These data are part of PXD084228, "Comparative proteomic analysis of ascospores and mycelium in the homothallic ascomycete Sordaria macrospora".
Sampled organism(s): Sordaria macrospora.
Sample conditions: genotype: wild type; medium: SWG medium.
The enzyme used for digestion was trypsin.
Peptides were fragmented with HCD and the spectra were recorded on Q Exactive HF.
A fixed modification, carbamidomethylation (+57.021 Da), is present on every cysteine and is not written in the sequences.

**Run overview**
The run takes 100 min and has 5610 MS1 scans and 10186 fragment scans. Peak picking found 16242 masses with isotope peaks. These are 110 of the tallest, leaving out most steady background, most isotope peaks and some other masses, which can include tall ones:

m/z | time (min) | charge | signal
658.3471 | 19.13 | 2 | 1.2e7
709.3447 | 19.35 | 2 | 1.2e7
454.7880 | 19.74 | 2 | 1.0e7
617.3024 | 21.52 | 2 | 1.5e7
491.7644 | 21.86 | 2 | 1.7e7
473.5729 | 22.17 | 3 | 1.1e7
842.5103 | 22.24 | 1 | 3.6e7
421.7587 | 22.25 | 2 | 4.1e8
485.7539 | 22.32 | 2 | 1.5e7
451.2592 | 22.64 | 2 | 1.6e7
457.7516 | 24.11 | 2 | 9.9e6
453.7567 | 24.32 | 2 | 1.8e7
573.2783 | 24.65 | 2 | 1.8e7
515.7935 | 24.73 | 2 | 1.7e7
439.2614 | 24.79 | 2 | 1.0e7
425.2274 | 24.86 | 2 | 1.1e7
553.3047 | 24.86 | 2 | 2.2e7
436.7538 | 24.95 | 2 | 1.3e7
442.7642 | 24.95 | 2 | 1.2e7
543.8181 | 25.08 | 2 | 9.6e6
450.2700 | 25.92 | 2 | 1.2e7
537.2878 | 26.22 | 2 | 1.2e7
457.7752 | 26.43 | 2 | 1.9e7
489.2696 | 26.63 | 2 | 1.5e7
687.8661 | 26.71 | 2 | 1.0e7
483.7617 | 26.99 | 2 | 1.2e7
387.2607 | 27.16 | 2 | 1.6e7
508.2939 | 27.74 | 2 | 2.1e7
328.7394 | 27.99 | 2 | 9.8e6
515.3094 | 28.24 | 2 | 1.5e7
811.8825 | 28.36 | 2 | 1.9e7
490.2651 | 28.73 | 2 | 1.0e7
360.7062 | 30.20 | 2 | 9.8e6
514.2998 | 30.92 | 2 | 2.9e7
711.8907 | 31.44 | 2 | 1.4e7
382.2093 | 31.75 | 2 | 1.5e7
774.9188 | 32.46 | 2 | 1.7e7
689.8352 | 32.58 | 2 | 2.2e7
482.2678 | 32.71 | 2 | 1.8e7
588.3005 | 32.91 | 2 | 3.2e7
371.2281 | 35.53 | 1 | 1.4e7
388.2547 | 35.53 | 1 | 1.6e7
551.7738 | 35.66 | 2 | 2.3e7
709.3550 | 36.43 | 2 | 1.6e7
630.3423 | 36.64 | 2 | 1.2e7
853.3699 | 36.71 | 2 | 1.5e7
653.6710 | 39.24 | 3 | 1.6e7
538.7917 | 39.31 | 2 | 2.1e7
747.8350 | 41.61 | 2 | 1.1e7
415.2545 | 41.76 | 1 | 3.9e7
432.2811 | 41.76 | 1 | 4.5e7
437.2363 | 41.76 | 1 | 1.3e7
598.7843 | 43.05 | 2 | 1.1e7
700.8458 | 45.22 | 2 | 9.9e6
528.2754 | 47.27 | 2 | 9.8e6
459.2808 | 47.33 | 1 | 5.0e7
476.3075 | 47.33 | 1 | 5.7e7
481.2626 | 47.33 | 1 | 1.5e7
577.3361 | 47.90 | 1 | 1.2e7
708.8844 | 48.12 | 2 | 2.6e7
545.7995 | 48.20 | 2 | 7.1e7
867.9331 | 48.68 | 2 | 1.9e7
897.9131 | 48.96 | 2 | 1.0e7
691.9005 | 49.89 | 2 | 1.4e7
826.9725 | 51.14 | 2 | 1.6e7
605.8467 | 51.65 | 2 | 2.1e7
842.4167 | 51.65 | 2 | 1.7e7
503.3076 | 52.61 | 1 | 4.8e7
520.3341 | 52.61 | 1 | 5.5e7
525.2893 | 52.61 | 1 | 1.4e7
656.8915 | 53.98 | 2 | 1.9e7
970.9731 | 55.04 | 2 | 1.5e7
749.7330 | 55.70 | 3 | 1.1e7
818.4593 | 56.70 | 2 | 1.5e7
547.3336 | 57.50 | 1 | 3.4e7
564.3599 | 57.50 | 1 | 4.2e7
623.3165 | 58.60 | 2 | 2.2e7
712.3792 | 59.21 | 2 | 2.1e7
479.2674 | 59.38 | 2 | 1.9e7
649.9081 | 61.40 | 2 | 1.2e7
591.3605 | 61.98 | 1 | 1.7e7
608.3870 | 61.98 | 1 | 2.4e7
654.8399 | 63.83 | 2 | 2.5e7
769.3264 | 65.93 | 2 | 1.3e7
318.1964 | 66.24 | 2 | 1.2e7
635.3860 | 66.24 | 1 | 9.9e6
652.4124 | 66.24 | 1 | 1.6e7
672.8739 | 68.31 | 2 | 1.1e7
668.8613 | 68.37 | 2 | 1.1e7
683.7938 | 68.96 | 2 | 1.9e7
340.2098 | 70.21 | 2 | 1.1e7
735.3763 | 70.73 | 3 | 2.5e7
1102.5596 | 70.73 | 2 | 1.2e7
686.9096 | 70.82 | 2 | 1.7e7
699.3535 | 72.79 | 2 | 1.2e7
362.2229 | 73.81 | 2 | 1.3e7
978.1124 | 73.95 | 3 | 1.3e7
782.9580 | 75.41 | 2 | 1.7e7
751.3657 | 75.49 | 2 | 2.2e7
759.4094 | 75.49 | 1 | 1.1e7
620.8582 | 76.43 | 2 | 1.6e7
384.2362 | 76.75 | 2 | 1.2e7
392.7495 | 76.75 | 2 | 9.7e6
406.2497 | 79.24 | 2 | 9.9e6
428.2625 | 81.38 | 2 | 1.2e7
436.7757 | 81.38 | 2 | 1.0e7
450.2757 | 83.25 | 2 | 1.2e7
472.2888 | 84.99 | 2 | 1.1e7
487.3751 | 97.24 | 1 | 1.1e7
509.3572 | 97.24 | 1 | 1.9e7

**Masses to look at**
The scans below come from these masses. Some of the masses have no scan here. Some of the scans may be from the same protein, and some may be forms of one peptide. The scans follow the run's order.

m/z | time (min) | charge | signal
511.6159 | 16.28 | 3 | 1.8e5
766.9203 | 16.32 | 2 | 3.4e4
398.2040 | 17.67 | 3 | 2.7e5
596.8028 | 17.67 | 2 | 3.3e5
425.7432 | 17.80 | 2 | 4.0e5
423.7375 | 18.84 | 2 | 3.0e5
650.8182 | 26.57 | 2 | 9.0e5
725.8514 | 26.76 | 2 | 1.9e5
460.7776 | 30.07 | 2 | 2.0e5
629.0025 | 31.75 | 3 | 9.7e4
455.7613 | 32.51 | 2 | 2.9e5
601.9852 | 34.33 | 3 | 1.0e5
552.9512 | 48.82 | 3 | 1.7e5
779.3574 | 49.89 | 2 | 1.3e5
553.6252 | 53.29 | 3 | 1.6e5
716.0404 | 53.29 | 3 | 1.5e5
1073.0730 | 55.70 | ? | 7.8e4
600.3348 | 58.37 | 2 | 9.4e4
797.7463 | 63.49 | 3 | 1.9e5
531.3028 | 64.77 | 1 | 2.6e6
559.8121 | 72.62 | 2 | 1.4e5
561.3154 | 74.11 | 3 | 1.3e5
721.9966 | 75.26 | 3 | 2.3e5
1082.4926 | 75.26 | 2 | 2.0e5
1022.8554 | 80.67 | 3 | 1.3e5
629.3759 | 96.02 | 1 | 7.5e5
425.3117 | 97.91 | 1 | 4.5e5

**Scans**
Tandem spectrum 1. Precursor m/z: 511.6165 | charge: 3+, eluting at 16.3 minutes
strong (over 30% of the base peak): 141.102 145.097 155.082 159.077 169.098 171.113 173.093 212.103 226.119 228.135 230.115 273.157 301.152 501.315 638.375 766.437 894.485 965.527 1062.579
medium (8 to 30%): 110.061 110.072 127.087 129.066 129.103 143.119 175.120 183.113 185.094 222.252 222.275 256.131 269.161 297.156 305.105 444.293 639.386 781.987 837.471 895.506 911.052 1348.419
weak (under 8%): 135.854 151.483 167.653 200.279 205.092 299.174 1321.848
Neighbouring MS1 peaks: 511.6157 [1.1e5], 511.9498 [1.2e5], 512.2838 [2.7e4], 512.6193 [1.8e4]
Explained peaks: 110.072 = imm. H | 129.066 = int(GA) | 141.102 = int(AP-28) | 143.119 = int(AV-28) | 145.097 = a2 | 155.082 = b2-18 | 159.077 = int(TG) | 169.098 = int(AP) | 171.113 = int(AV) | 173.093 = b2 | 175.120 = y1 | 212.103 = b3-18 | 226.119 = int(PAG) | 228.135 = int(GAV) | 230.115 = b3 | 273.157 = a4 | 297.156 = int(APAG) | 299.174 = int(GAVA) | 301.152 = b4 | 444.293 = y4 | 501.315 = y5 | 638.375 = y6 | 766.437 = y7 | 837.471 = y8 | 894.485 = y9 | 965.527 = y10 | 1062.579 = y11
Peptide call: ATGAVAPAGAQHGGIVR
Conf.: 99%
Competing matches: none found

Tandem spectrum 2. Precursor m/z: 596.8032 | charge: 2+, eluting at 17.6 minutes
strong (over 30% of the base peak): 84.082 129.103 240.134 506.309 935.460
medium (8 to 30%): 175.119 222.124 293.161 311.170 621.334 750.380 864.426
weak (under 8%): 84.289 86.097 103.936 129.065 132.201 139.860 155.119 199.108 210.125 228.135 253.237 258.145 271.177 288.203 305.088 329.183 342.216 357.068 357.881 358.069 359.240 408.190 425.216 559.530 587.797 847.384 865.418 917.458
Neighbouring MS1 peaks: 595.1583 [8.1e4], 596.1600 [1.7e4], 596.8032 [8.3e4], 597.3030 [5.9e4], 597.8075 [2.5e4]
Explained peaks: 84.082 = imm. K-17 | 86.097 = imm. L/I | 175.119 = y1 | 240.134 = b2-18 | 258.145 = b2 | 271.177 = y2-17 | 288.203 = y2 | 311.170 = y5^2+ | 329.183 = b3 | 342.216 = y3-17 | 359.240 = y3 | 425.216 = b4-18 | 506.309 = y4 | 587.797 = precursor-18^2+ | 621.334 = y5 | 750.380 = y6 | 864.426 = y7 | 935.460 = y8
Peptide call: EKANEDFAIR
Conf.: 99%
Competing matches: none found

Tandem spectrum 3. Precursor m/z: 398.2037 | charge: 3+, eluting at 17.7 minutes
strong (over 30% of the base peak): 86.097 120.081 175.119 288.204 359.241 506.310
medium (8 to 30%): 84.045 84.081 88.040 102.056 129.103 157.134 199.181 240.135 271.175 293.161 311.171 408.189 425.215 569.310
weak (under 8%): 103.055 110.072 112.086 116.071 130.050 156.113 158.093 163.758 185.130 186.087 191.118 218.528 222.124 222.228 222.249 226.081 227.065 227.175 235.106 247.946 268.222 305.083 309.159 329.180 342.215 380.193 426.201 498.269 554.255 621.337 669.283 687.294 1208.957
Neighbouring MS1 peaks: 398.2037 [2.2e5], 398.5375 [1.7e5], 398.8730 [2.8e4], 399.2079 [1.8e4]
Same neutral mass as scan 2, in a different charge state and at about the same time. Shared peaks include scan 2's b3, y1, y2, y3, y4, y5 and y5^2+.
Explained peaks: 84.045 = imm. E-18 | 84.081 = imm. K-17 | 86.097 = imm. L/I | 88.040 = imm. D | 102.056 = a1 | 112.086 = imm. R-17 | 120.081 = imm. F | 157.134 = int(AI-28) | 158.093 = y1-17 | 175.119 = y1 | 185.130 = int(AI) | 186.087 = int(AN) | 240.135 = b2-18 | 271.175 = y2-17 | 288.204 = y2 | 311.171 = y5^2+ | 329.180 = b3 | 342.215 = y3-17 | 359.241 = y3 | 425.215 = b4-18 | 426.201 = b4-17 | 506.310 = y4 | 554.255 = b5-18 | 621.337 = y5 | 669.283 = b6-18 | 687.294 = b6
Peptide call: EKANEDFAIR
Conf.: 99%
Competing matches: none found

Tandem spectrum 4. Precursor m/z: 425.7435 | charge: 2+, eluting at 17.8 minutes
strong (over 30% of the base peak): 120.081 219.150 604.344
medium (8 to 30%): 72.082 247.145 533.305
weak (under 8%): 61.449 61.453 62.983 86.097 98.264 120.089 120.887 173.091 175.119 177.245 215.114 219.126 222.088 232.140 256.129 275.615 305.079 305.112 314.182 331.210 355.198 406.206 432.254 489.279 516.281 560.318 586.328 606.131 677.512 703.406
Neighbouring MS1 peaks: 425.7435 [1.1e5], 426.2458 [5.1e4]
Explained peaks: 72.082 = imm. V | 120.081 = imm. F | 173.091 = int(AT) | 175.119 = y1 | 215.114 = y2-17 | 219.150 = a2 | 232.140 = y2 | 247.145 = b2 | 314.182 = y3-17 | 331.210 = y3 | 432.254 = y4 | 516.281 = y5-17 | 533.305 = y5 | 586.328 = y6-18 | 604.344 = y6 | 703.406 = y7
Peptide call: FVATTVGR
Conf.: 99%
Competing matches: none found

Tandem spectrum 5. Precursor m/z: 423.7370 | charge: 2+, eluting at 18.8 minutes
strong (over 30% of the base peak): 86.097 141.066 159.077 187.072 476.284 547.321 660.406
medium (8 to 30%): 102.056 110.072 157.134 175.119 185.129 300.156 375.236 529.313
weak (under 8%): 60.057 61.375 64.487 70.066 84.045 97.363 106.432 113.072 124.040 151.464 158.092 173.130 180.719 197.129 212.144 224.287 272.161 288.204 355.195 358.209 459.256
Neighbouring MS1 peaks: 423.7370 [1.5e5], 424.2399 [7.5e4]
Explained peaks: 84.045 = imm. E-18 | 86.097 = imm. L/I | 102.056 = imm. E | 157.134 = int(LA-28) | 158.092 = y1-17 | 159.077 = a2 | 175.119 = y1 | 185.129 = int(LA) | 187.072 = b2 | 272.161 = a3 | 288.204 = y2 | 300.156 = b3 | 358.209 = y3-17 | 375.236 = y3 | 459.256 = y4-17 | 476.284 = y4 | 529.313 = y5-18 | 547.321 = y5 | 660.406 = y6
Peptide call: GELATSLR
Conf.: 99%
Competing matches: none found

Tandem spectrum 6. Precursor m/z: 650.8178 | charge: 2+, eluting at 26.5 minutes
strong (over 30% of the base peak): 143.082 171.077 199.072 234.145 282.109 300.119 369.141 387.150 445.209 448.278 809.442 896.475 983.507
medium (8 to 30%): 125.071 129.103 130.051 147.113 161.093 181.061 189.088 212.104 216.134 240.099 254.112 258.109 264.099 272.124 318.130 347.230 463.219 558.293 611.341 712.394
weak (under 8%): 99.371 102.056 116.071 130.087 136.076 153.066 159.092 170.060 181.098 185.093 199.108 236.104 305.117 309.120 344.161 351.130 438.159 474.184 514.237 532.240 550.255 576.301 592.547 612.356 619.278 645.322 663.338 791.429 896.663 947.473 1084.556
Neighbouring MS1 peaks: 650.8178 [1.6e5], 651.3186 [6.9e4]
Explained peaks: 102.056 = a1 | 129.103 = y1-18 | 130.051 = b1 | 130.087 = y1-17 | 136.076 = imm. Y | 147.113 = y1 | 181.098 = int(PT-18) | 185.093 = int(SP) | 189.088 = a2 | 199.072 = b2-18 | 199.108 = int(PT) | 216.134 = y2-18 | 234.145 = y2 | 254.112 = int(SSP-18) | 272.124 = int(SSP) | 300.119 = b3-18 | 318.130 = b3 | 347.230 = y3 | 387.150 = b4-18 | 448.278 = y4 | 463.219 = int(PTYT) | 474.184 = b5-18 | 576.301 = int(PTYTI) | 611.341 = y5 | 663.338 = int(PTYTIS) | 712.394 = y6 | 791.429 = y7-18 | 809.442 = y7 | 896.475 = y8 | 983.507 = y9 | 1084.556 = y10
Peptide call: [Acetyl]-SSTSSPTYTISK
Conf.: 99%
Competing matches: none found

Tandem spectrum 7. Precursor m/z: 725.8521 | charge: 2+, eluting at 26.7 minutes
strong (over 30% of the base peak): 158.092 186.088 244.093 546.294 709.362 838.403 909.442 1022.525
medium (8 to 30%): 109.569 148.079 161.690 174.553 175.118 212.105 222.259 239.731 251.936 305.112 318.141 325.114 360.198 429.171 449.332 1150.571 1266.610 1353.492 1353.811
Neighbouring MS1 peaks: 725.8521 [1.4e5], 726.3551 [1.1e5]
Explained peaks: 158.092 = a2 | 175.118 = y1 | 186.088 = b2 | 244.093 = int(DQ) | 360.198 = y3 | 429.171 = b4 | 546.294 = y5 | 709.362 = y6 | 838.403 = y7 | 909.442 = y8 | 1022.525 = y9 | 1150.571 = y10
Peptide call: NADQLAEYSVANR
Conf.: 99%
Competing matches: none found

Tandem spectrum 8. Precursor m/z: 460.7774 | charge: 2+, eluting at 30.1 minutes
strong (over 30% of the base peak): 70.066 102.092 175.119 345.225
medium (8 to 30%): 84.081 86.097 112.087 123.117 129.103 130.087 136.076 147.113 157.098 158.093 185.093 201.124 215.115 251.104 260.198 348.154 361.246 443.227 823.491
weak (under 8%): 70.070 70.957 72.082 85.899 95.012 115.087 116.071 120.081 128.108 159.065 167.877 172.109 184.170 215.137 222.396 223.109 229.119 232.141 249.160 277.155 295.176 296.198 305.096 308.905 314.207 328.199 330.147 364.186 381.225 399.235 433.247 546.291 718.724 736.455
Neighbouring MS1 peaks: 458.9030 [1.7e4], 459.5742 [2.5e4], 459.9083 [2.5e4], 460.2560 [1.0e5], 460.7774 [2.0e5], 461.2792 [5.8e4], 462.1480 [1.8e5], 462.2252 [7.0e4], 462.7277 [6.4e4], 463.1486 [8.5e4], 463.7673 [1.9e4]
Explained peaks: 70.066 = imm. P | 72.082 = imm. V | 84.081 = imm. K-17 | 86.097 = imm. L/I | 129.103 = y1-18 | 130.087 = y1-17 | 136.076 = imm. Y | 147.113 = y1 | 157.098 = a2 | 185.093 = b2 | 260.198 = y2 | 296.198 = int(IVT-18) | 314.207 = int(IVT) | 330.147 = b3-18 | 348.154 = b3 | 361.246 = y3 | 364.186 = int(SYI) | 443.227 = b4-18 | 736.455 = y6 | 823.491 = y7
Peptide call: PSYIVTLK
Conf.: 99%
Competing matches: none found

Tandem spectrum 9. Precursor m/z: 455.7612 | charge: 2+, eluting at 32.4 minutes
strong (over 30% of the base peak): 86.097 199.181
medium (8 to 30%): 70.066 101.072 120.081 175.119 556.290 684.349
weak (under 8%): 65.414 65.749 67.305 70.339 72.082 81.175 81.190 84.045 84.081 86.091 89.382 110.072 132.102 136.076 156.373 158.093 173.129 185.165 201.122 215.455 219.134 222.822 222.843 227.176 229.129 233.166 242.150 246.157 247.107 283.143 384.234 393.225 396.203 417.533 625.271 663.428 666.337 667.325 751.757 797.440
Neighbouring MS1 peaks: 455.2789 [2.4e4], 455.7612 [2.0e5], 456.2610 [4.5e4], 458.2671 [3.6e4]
Explained peaks: 84.045 = imm. Q-17 | 86.097 = imm. L/I | 101.072 = imm. Q | 120.081 = imm. F | 136.076 = imm. Y | 158.093 = y1-17 | 175.119 = y1 | 199.181 = a2 | 227.176 = b2 | 229.129 = y2-17 | 242.150 = int(LQ) | 246.157 = y2 | 393.225 = y3 | 556.290 = y4 | 667.325 = y5-17 | 684.349 = y5 | 797.440 = y6
Peptide call: LLQYFAR
Conf.: 99%
Competing matches: none found

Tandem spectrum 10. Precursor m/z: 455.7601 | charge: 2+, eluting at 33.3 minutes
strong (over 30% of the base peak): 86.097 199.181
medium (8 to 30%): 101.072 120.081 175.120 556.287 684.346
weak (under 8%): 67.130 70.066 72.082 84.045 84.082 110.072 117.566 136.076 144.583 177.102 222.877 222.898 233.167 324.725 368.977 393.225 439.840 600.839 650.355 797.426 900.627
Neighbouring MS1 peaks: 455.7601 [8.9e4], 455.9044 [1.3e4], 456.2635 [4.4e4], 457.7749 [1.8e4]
The same precursor as scan 9. Shared peaks include that scan's y1, y3, y4, y5 and y6.
Explained peaks: 84.045 = imm. Q-17 | 86.097 = imm. L/I | 101.072 = imm. Q | 120.081 = imm. F | 136.076 = imm. Y | 175.120 = y1 | 199.181 = a2 | 393.225 = y3 | 556.287 = y4 | 684.346 = y5 | 797.426 = y6
Peptide call: LLQYFAR
Conf.: 99%
Competing matches: none found

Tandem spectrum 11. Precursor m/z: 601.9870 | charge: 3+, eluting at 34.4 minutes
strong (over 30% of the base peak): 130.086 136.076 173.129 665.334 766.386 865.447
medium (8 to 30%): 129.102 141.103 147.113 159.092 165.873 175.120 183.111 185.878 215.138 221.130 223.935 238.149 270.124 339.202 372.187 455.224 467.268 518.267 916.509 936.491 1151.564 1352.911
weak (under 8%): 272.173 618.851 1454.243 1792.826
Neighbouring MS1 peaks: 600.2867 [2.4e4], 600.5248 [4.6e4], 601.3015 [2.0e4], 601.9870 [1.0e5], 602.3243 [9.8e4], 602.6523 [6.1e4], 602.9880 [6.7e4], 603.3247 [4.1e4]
Explained peaks: 175.120 = y1 | 215.138 = int(TL) | 372.187 = b4 | 455.224 = int(PASGAA) | 467.268 = b5-18 | 518.267 = y4 | 665.334 = y5 | 766.386 = y6 | 865.447 = y7 | 936.491 = y8 | 1151.564 = y11
Peptide call: AAQTLPASGAAVTFNTQR
Conf.: 90%
Competing matches: none found

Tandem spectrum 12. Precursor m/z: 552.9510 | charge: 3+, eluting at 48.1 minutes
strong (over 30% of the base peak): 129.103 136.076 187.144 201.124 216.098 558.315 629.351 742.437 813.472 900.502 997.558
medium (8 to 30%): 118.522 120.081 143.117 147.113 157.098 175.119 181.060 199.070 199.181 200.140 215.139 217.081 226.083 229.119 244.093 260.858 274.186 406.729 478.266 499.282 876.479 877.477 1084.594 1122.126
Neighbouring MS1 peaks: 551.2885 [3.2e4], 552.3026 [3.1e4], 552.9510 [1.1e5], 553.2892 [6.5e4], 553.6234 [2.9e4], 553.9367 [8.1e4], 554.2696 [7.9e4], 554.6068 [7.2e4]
Explained peaks: 120.081 = imm. F | 175.119 = y1 | 199.070 = int(TD-18) | 201.124 = int(LS) | 216.098 = a2 | 217.081 = int(TD) | 226.083 = b2-18 | 229.119 = int(DL) | 244.093 = b2 | 274.186 = y2 | 499.282 = y9^2+ | 558.315 = y4 | 629.351 = y5 | 742.437 = y6 | 813.472 = y7 | 900.502 = y8 | 997.558 = y9 | 1084.594 = y10
Peptide call: NETDLSPSALAHFVR
Conf.: 99%
Competing matches: none found

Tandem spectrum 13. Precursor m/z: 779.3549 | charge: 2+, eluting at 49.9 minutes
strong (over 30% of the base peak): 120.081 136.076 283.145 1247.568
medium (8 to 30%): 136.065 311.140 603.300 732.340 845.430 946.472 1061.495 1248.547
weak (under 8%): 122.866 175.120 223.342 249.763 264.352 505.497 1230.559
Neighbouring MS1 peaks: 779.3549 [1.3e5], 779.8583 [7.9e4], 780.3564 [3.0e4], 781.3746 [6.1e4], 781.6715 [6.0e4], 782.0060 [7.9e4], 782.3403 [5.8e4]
Explained peaks: 120.081 = imm. F | 136.076 = imm. Y | 175.120 = y1 | 283.145 = a2 | 311.140 = b2 | 603.300 = y4 | 732.340 = y5 | 845.430 = y6 | 946.472 = y7 | 1061.495 = y8 | 1230.559 = y10-17 | 1247.568 = y10
Peptide call: YFGEDTLENWQR
Conf.: 99%
Competing matches: none found

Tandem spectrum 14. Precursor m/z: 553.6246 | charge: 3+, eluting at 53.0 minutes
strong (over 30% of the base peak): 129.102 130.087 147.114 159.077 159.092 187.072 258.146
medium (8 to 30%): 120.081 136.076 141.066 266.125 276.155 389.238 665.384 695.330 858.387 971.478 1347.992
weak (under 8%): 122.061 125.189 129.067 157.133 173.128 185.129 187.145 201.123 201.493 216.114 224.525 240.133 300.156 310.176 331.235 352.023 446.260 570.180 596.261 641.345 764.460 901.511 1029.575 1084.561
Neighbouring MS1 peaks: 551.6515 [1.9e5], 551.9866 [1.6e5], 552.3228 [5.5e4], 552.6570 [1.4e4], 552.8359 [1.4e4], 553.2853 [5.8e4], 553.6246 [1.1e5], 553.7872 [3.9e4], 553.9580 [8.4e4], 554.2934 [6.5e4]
Explained peaks: 129.067 = int(GA) | 129.102 = y1-18 | 130.087 = y1-17 | 136.076 = imm. Y | 147.114 = y1 | 157.133 = int(AL-28) | 159.077 = a2 | 159.092 = imm. W | 173.128 = int(LS-28) | 185.129 = int(AL) | 187.072 = b2 | 201.123 = int(LS) | 258.146 = y2-18 | 266.125 = int(GAH) | 276.155 = y2 | 300.156 = b3 | 389.238 = y3 | 665.384 = y5 | 764.460 = y6 | 901.511 = y7 | 1029.575 = y9
Peptide call: DALSGWGAHVYIIEK
Conf.: 99%
Competing matches: none found

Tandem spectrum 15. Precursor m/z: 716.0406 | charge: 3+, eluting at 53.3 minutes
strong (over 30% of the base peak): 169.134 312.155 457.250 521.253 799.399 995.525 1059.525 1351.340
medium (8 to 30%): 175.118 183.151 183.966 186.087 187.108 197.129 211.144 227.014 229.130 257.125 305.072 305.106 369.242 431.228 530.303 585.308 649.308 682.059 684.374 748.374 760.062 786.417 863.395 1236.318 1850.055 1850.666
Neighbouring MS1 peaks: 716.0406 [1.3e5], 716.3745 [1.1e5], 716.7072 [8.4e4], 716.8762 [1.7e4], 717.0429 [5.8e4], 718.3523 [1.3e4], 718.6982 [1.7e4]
Explained peaks: 175.118 = y1 | 229.130 = a3 | 257.125 = b3 | 312.155 = int(PVD) | 431.228 = int(PLYG) | 457.250 = y5-64 | 521.253 = y5 | 585.308 = y6-64 | 649.308 = y6 | 684.374 = y7-64 | 748.374 = y7 | 786.417 = b8 | 863.395 = y8 | 995.525 = y10-64 | 1059.525 = y10
Peptide call: AGQPLYGVSTLPVDVQGM[Oxidation]AAR
Conf.: 90%
Competing matches: none found

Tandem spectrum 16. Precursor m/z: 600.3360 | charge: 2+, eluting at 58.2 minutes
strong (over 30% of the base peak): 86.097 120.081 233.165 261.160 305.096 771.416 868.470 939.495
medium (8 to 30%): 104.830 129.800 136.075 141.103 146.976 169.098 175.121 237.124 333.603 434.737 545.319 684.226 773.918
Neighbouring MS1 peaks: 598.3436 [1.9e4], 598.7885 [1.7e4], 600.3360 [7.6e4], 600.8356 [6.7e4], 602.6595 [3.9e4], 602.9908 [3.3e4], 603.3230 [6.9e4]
Explained peaks: 86.097 = imm. L/I | 120.081 = imm. F | 141.103 = int(AP-28) | 169.098 = int(AP) | 175.121 = y1 | 233.165 = a2 | 261.160 = b2 | 434.737 = y7^2+ | 545.319 = y4 | 771.416 = y6 | 868.470 = y7 | 939.495 = y8
Peptide call: FLAPPEWALR
Conf.: 99%
Competing matches: none found

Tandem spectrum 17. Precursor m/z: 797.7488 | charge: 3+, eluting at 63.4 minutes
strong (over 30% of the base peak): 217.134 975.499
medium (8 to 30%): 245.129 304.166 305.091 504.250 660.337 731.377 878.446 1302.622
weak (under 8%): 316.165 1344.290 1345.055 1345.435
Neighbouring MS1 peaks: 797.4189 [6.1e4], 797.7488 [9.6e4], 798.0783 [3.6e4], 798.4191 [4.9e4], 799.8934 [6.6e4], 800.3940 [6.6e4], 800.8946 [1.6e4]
Explained peaks: 217.134 = int(PF-28) | 245.129 = int(PF) | 304.166 = b3 | 316.165 = int(PFA) | 504.250 = y5 | 660.337 = y7 | 731.377 = y8 | 878.446 = y9 | 975.499 = y10 | 1302.622 = b14
Peptide call: FGVLPQSASSAEAGIPFAGVSGGQR with an M+1 precursor
Conf.: 90%
Competing matches: none found

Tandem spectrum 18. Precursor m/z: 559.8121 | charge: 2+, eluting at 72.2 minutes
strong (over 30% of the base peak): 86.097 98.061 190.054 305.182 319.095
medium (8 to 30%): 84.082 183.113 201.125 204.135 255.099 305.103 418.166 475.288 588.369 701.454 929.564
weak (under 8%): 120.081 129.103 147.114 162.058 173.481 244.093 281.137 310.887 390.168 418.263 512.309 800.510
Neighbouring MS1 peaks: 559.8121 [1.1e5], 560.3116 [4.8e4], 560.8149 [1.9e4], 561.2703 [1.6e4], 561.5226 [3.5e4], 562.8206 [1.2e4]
Explained peaks: 84.082 = imm. K-17 | 86.097 = imm. L/I | 129.103 = y1-18 | 147.114 = y1 | 162.058 = a1 | 190.054 = b1 | 204.135 = y2 | 255.099 = b2-64 | 305.182 = y3 | 319.095 = b2 | 390.168 = a3 | 418.166 = b3 | 418.263 = y4 | 475.288 = y5 | 588.369 = y6 | 701.454 = y7 | 800.510 = y8 | 929.564 = y9
Peptide call: [Acetyl]-M[Oxidation]EVLLGITGK
Conf.: 99%
Competing matches: none found

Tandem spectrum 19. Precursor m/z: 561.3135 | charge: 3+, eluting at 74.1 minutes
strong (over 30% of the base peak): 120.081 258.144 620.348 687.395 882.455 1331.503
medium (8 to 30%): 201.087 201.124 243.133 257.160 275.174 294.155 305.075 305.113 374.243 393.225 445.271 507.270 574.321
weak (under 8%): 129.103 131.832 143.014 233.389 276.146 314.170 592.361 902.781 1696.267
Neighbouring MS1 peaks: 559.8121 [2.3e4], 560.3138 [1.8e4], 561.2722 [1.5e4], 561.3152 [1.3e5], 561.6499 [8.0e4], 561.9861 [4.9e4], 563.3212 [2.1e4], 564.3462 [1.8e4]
Explained peaks: 120.081 = imm. F | 129.103 = a2 | 201.087 = int(EA) | 243.133 = int(LE) | 257.160 = y2-18 | 258.144 = y2-17 | 275.174 = y2 | 276.146 = b3-18 | 294.155 = b3 | 314.170 = int(LEA) | 374.243 = y3 | 393.225 = b4 | 445.271 = y4 | 507.270 = b5 | 574.321 = y5 | 592.361 = a6 | 620.348 = b6 | 687.395 = y6 | 882.455 = b8
Peptide call: GVHVNIFDLLEAVQK
Conf.: 99%
Competing matches: none found

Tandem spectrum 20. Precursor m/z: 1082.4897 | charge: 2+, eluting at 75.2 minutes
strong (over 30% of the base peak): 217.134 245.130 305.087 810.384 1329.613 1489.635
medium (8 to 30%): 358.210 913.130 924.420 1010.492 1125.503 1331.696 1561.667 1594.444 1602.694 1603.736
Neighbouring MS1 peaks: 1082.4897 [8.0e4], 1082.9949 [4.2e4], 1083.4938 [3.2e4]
Explained peaks: 358.210 = int(PFI) | 810.384 = y7 | 1010.492 = y9 | 1125.503 = y10 | 1329.613 = y12 | 1489.635 = y13 | 1602.694 = y14
Peptide call: TSEPFICGFDSIGCIDFAK
Conf.: 90%
Competing matches: none found

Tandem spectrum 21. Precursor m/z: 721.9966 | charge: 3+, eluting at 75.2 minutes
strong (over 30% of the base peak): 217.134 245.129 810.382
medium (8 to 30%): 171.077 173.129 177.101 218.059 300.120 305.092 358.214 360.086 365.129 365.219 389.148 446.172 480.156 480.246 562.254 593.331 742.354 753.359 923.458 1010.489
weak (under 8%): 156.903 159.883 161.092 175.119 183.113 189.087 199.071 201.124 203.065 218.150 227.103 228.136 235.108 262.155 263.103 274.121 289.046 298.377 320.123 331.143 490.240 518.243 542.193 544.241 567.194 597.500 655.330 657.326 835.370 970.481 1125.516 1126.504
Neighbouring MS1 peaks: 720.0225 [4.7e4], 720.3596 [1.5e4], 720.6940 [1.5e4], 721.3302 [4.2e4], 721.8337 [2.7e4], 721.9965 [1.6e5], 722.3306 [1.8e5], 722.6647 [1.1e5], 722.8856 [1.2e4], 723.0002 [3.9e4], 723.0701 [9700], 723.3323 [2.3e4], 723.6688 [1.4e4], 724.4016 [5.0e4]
The same neutral mass as scan 20, at another charge and at about the same time. Recurring here: scan 20's y7, y9 and y10.
Explained peaks: 161.092 = a2 | 171.077 = b2-18 | 183.113 = y3^2+ | 189.087 = b2 | 201.124 = y2-17 | 203.065 = int(DS) | 217.134 = int(PF-28) | 218.059 = int(CG) | 218.150 = y2 | 227.103 = int(EP) | 235.108 = int(FD-28) | 245.129 = int(PF) | 263.103 = int(FD) | 274.121 = int(IC) | 300.120 = b3-18 | 320.123 = int(GFD) | 331.143 = int(ICG) | 358.214 = int(PFI) | 365.129 = int(CGF) | 365.219 = y3 | 389.148 = int(CID) | 446.172 = int(GCID) | 480.156 = int(CGFD) | 480.246 = y4 | 518.243 = int(PFIC) | 544.241 = b5-18 | 562.254 = b5 | 593.331 = y5 | 657.326 = b6-18 | 753.359 = y6 | 810.382 = y7 | 835.370 = b7 | 923.458 = y8 | 1010.489 = y9 | 1125.516 = y10
Peptide call: TSEPFICGFDSIGCIDFAK
Conf.: 99%
Competing matches: none found

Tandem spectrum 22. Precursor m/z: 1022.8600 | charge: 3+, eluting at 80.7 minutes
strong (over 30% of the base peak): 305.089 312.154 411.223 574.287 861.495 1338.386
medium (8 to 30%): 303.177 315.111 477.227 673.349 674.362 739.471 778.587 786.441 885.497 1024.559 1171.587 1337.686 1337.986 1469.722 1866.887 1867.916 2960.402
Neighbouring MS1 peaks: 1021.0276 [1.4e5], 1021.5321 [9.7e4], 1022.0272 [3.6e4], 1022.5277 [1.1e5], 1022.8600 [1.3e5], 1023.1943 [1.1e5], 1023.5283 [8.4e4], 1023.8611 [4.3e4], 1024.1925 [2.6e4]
Explained peaks: 303.177 = y2 | 312.154 = int(PVD) | 315.111 = int(PGC) | 411.223 = int(VPVD) | 574.287 = int(PVDVY) | 674.362 = y5-17 | 786.441 = b7 | 861.495 = y7 | 885.497 = b8 | 1024.559 = y8 | 1171.587 = y9
Peptide call: IVPVDVYVPGCPPTSEALM[Oxidation]YGIFQLQR with an M+1 precursor
Conf.: 60%
Competing matches: none found

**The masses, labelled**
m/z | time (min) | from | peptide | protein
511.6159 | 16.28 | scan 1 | ATGAVAPAGAQHGGIVR | NADH:ubiquinone oxidoreductase-like 20kDa subunit domain-containing protein (A0A8S8ZYS9)
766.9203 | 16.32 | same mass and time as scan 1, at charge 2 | ATGAVAPAGAQHGGIVR | NADH:ubiquinone oxidoreductase-like 20kDa subunit domain-containing protein (A0A8S8ZYS9)
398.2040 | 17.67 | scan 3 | EKANEDFAIR | ATPase inhibitor, mitochondrial (A0A8S8ZYI3)
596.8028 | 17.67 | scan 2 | EKANEDFAIR | ATPase inhibitor, mitochondrial (A0A8S8ZYI3)
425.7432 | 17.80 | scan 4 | FVATTVGR | Uncharacterized protein (A0A8S8ZQ99)
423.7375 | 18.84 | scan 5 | GELATSLR | Proteasome subunit beta (A0A8S8ZZJ0)
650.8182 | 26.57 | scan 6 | [Acetyl]-SSTSSPTYTISK | NADH-ubiquinone oxidoreductase 21 kDa subunit (A0A8S8ZLN5)
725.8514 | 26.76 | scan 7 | NADQLAEYSVANR | Uncharacterized protein (A0A8S9A4Q3)
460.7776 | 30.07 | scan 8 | PSYIVTLK | Protein-serine/threonine kinase (A0A8S9A082)
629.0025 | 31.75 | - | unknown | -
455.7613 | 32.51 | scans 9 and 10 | LLQYFAR | Uncharacterized protein (A0A8S8ZQ99)
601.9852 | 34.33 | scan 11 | AAQTLPASGAAVTFNTQR | rhomboid protease (A0A8S8ZLQ4)
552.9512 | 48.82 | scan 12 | NETDLSPSALAHFVR | Proteasome subunit beta (A0A8S8ZZJ0)
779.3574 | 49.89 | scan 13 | YFGEDTLENWQR | Uncharacterized protein (A0A8S9A4Q3)
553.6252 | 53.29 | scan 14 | DALSGWGAHVYIIEK | Proteasome component PUP3 (A0A8S9A1E6)
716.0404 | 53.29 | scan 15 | AGQPLYGVSTLPVDVQGM[Oxidation]AAR | NADH-ubiquinone oxidoreductase 21 kDa subunit (A0A8S8ZLN5)
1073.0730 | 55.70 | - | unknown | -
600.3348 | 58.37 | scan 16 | FLAPPEWALR | rhomboid protease (A0A8S8ZLQ4)
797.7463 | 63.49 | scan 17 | FGVLPQSASSAEAGIPFAGVSGGQR with an M+1 precursor | rhomboid protease (A0A8S8ZLQ4)
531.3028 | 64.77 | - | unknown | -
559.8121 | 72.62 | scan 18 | [Acetyl]-M[Oxidation]EVLLGITGK | Proteasome subunit beta (A0A8S8ZZJ0)
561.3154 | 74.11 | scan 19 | GVHVNIFDLLEAVQK | Uncharacterized protein (A0A8S9A4Q3)
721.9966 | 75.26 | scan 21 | TSEPFICGFDSIGCIDFAK | Proteasome component PUP3 (A0A8S9A1E6)
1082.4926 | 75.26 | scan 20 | TSEPFICGFDSIGCIDFAK | Proteasome component PUP3 (A0A8S9A1E6)
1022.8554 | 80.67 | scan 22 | IVPVDVYVPGCPPTSEALM[Oxidation]YGIFQLQR with an M+1 precursor (uncertain) | NADH:ubiquinone oxidoreductase-like 20kDa subunit domain-containing protein (A0A8S8ZYS9), if the peptide is right
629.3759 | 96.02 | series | probably an ethoxylated polymer, one of a series 44.026 Da apart in neutral mass | -
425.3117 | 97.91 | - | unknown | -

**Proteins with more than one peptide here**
- Scans 4, 9 and 10: 2 peptides of Uncharacterized protein (SMACR_03438, A0A8S8ZQ99). These scans cover residues 18-25 and 31-37 of its 234 residues.
- Scans 5, 12 and 18: 3 peptides of Proteasome subunit beta (SMACR_04055, A0A8S8ZZJ0). These scans cover residues 1-10 and 71-93 of its 203 residues.
- Scans 6 and 15: 2 peptides of NADH-ubiquinone oxidoreductase 21 kDa subunit (SMACR_06854, A0A8S8ZLN5). These scans cover residues 2-13 and 120-140 of its 189 residues.
- Scans 7, 13 and 19: 3 peptides of Uncharacterized protein (SMACR_00225, A0A8S9A4Q3). These scans cover residues 21-32, 55-69 and 78-90 of its 114 residues.
- Scans 11, 16 and 17: 3 peptides of rhomboid protease (SMACR_03513, A0A8S8ZLQ4). These scans cover residues 2-19, 214-223 and 249-273 of its 276 residues.
- Scans 14, 20 and 21: 2 peptides of Proteasome component PUP3 (SMACR_04582, A0A8S9A1E6). These scans cover residues 102-120 and 164-178 of its 191 residues.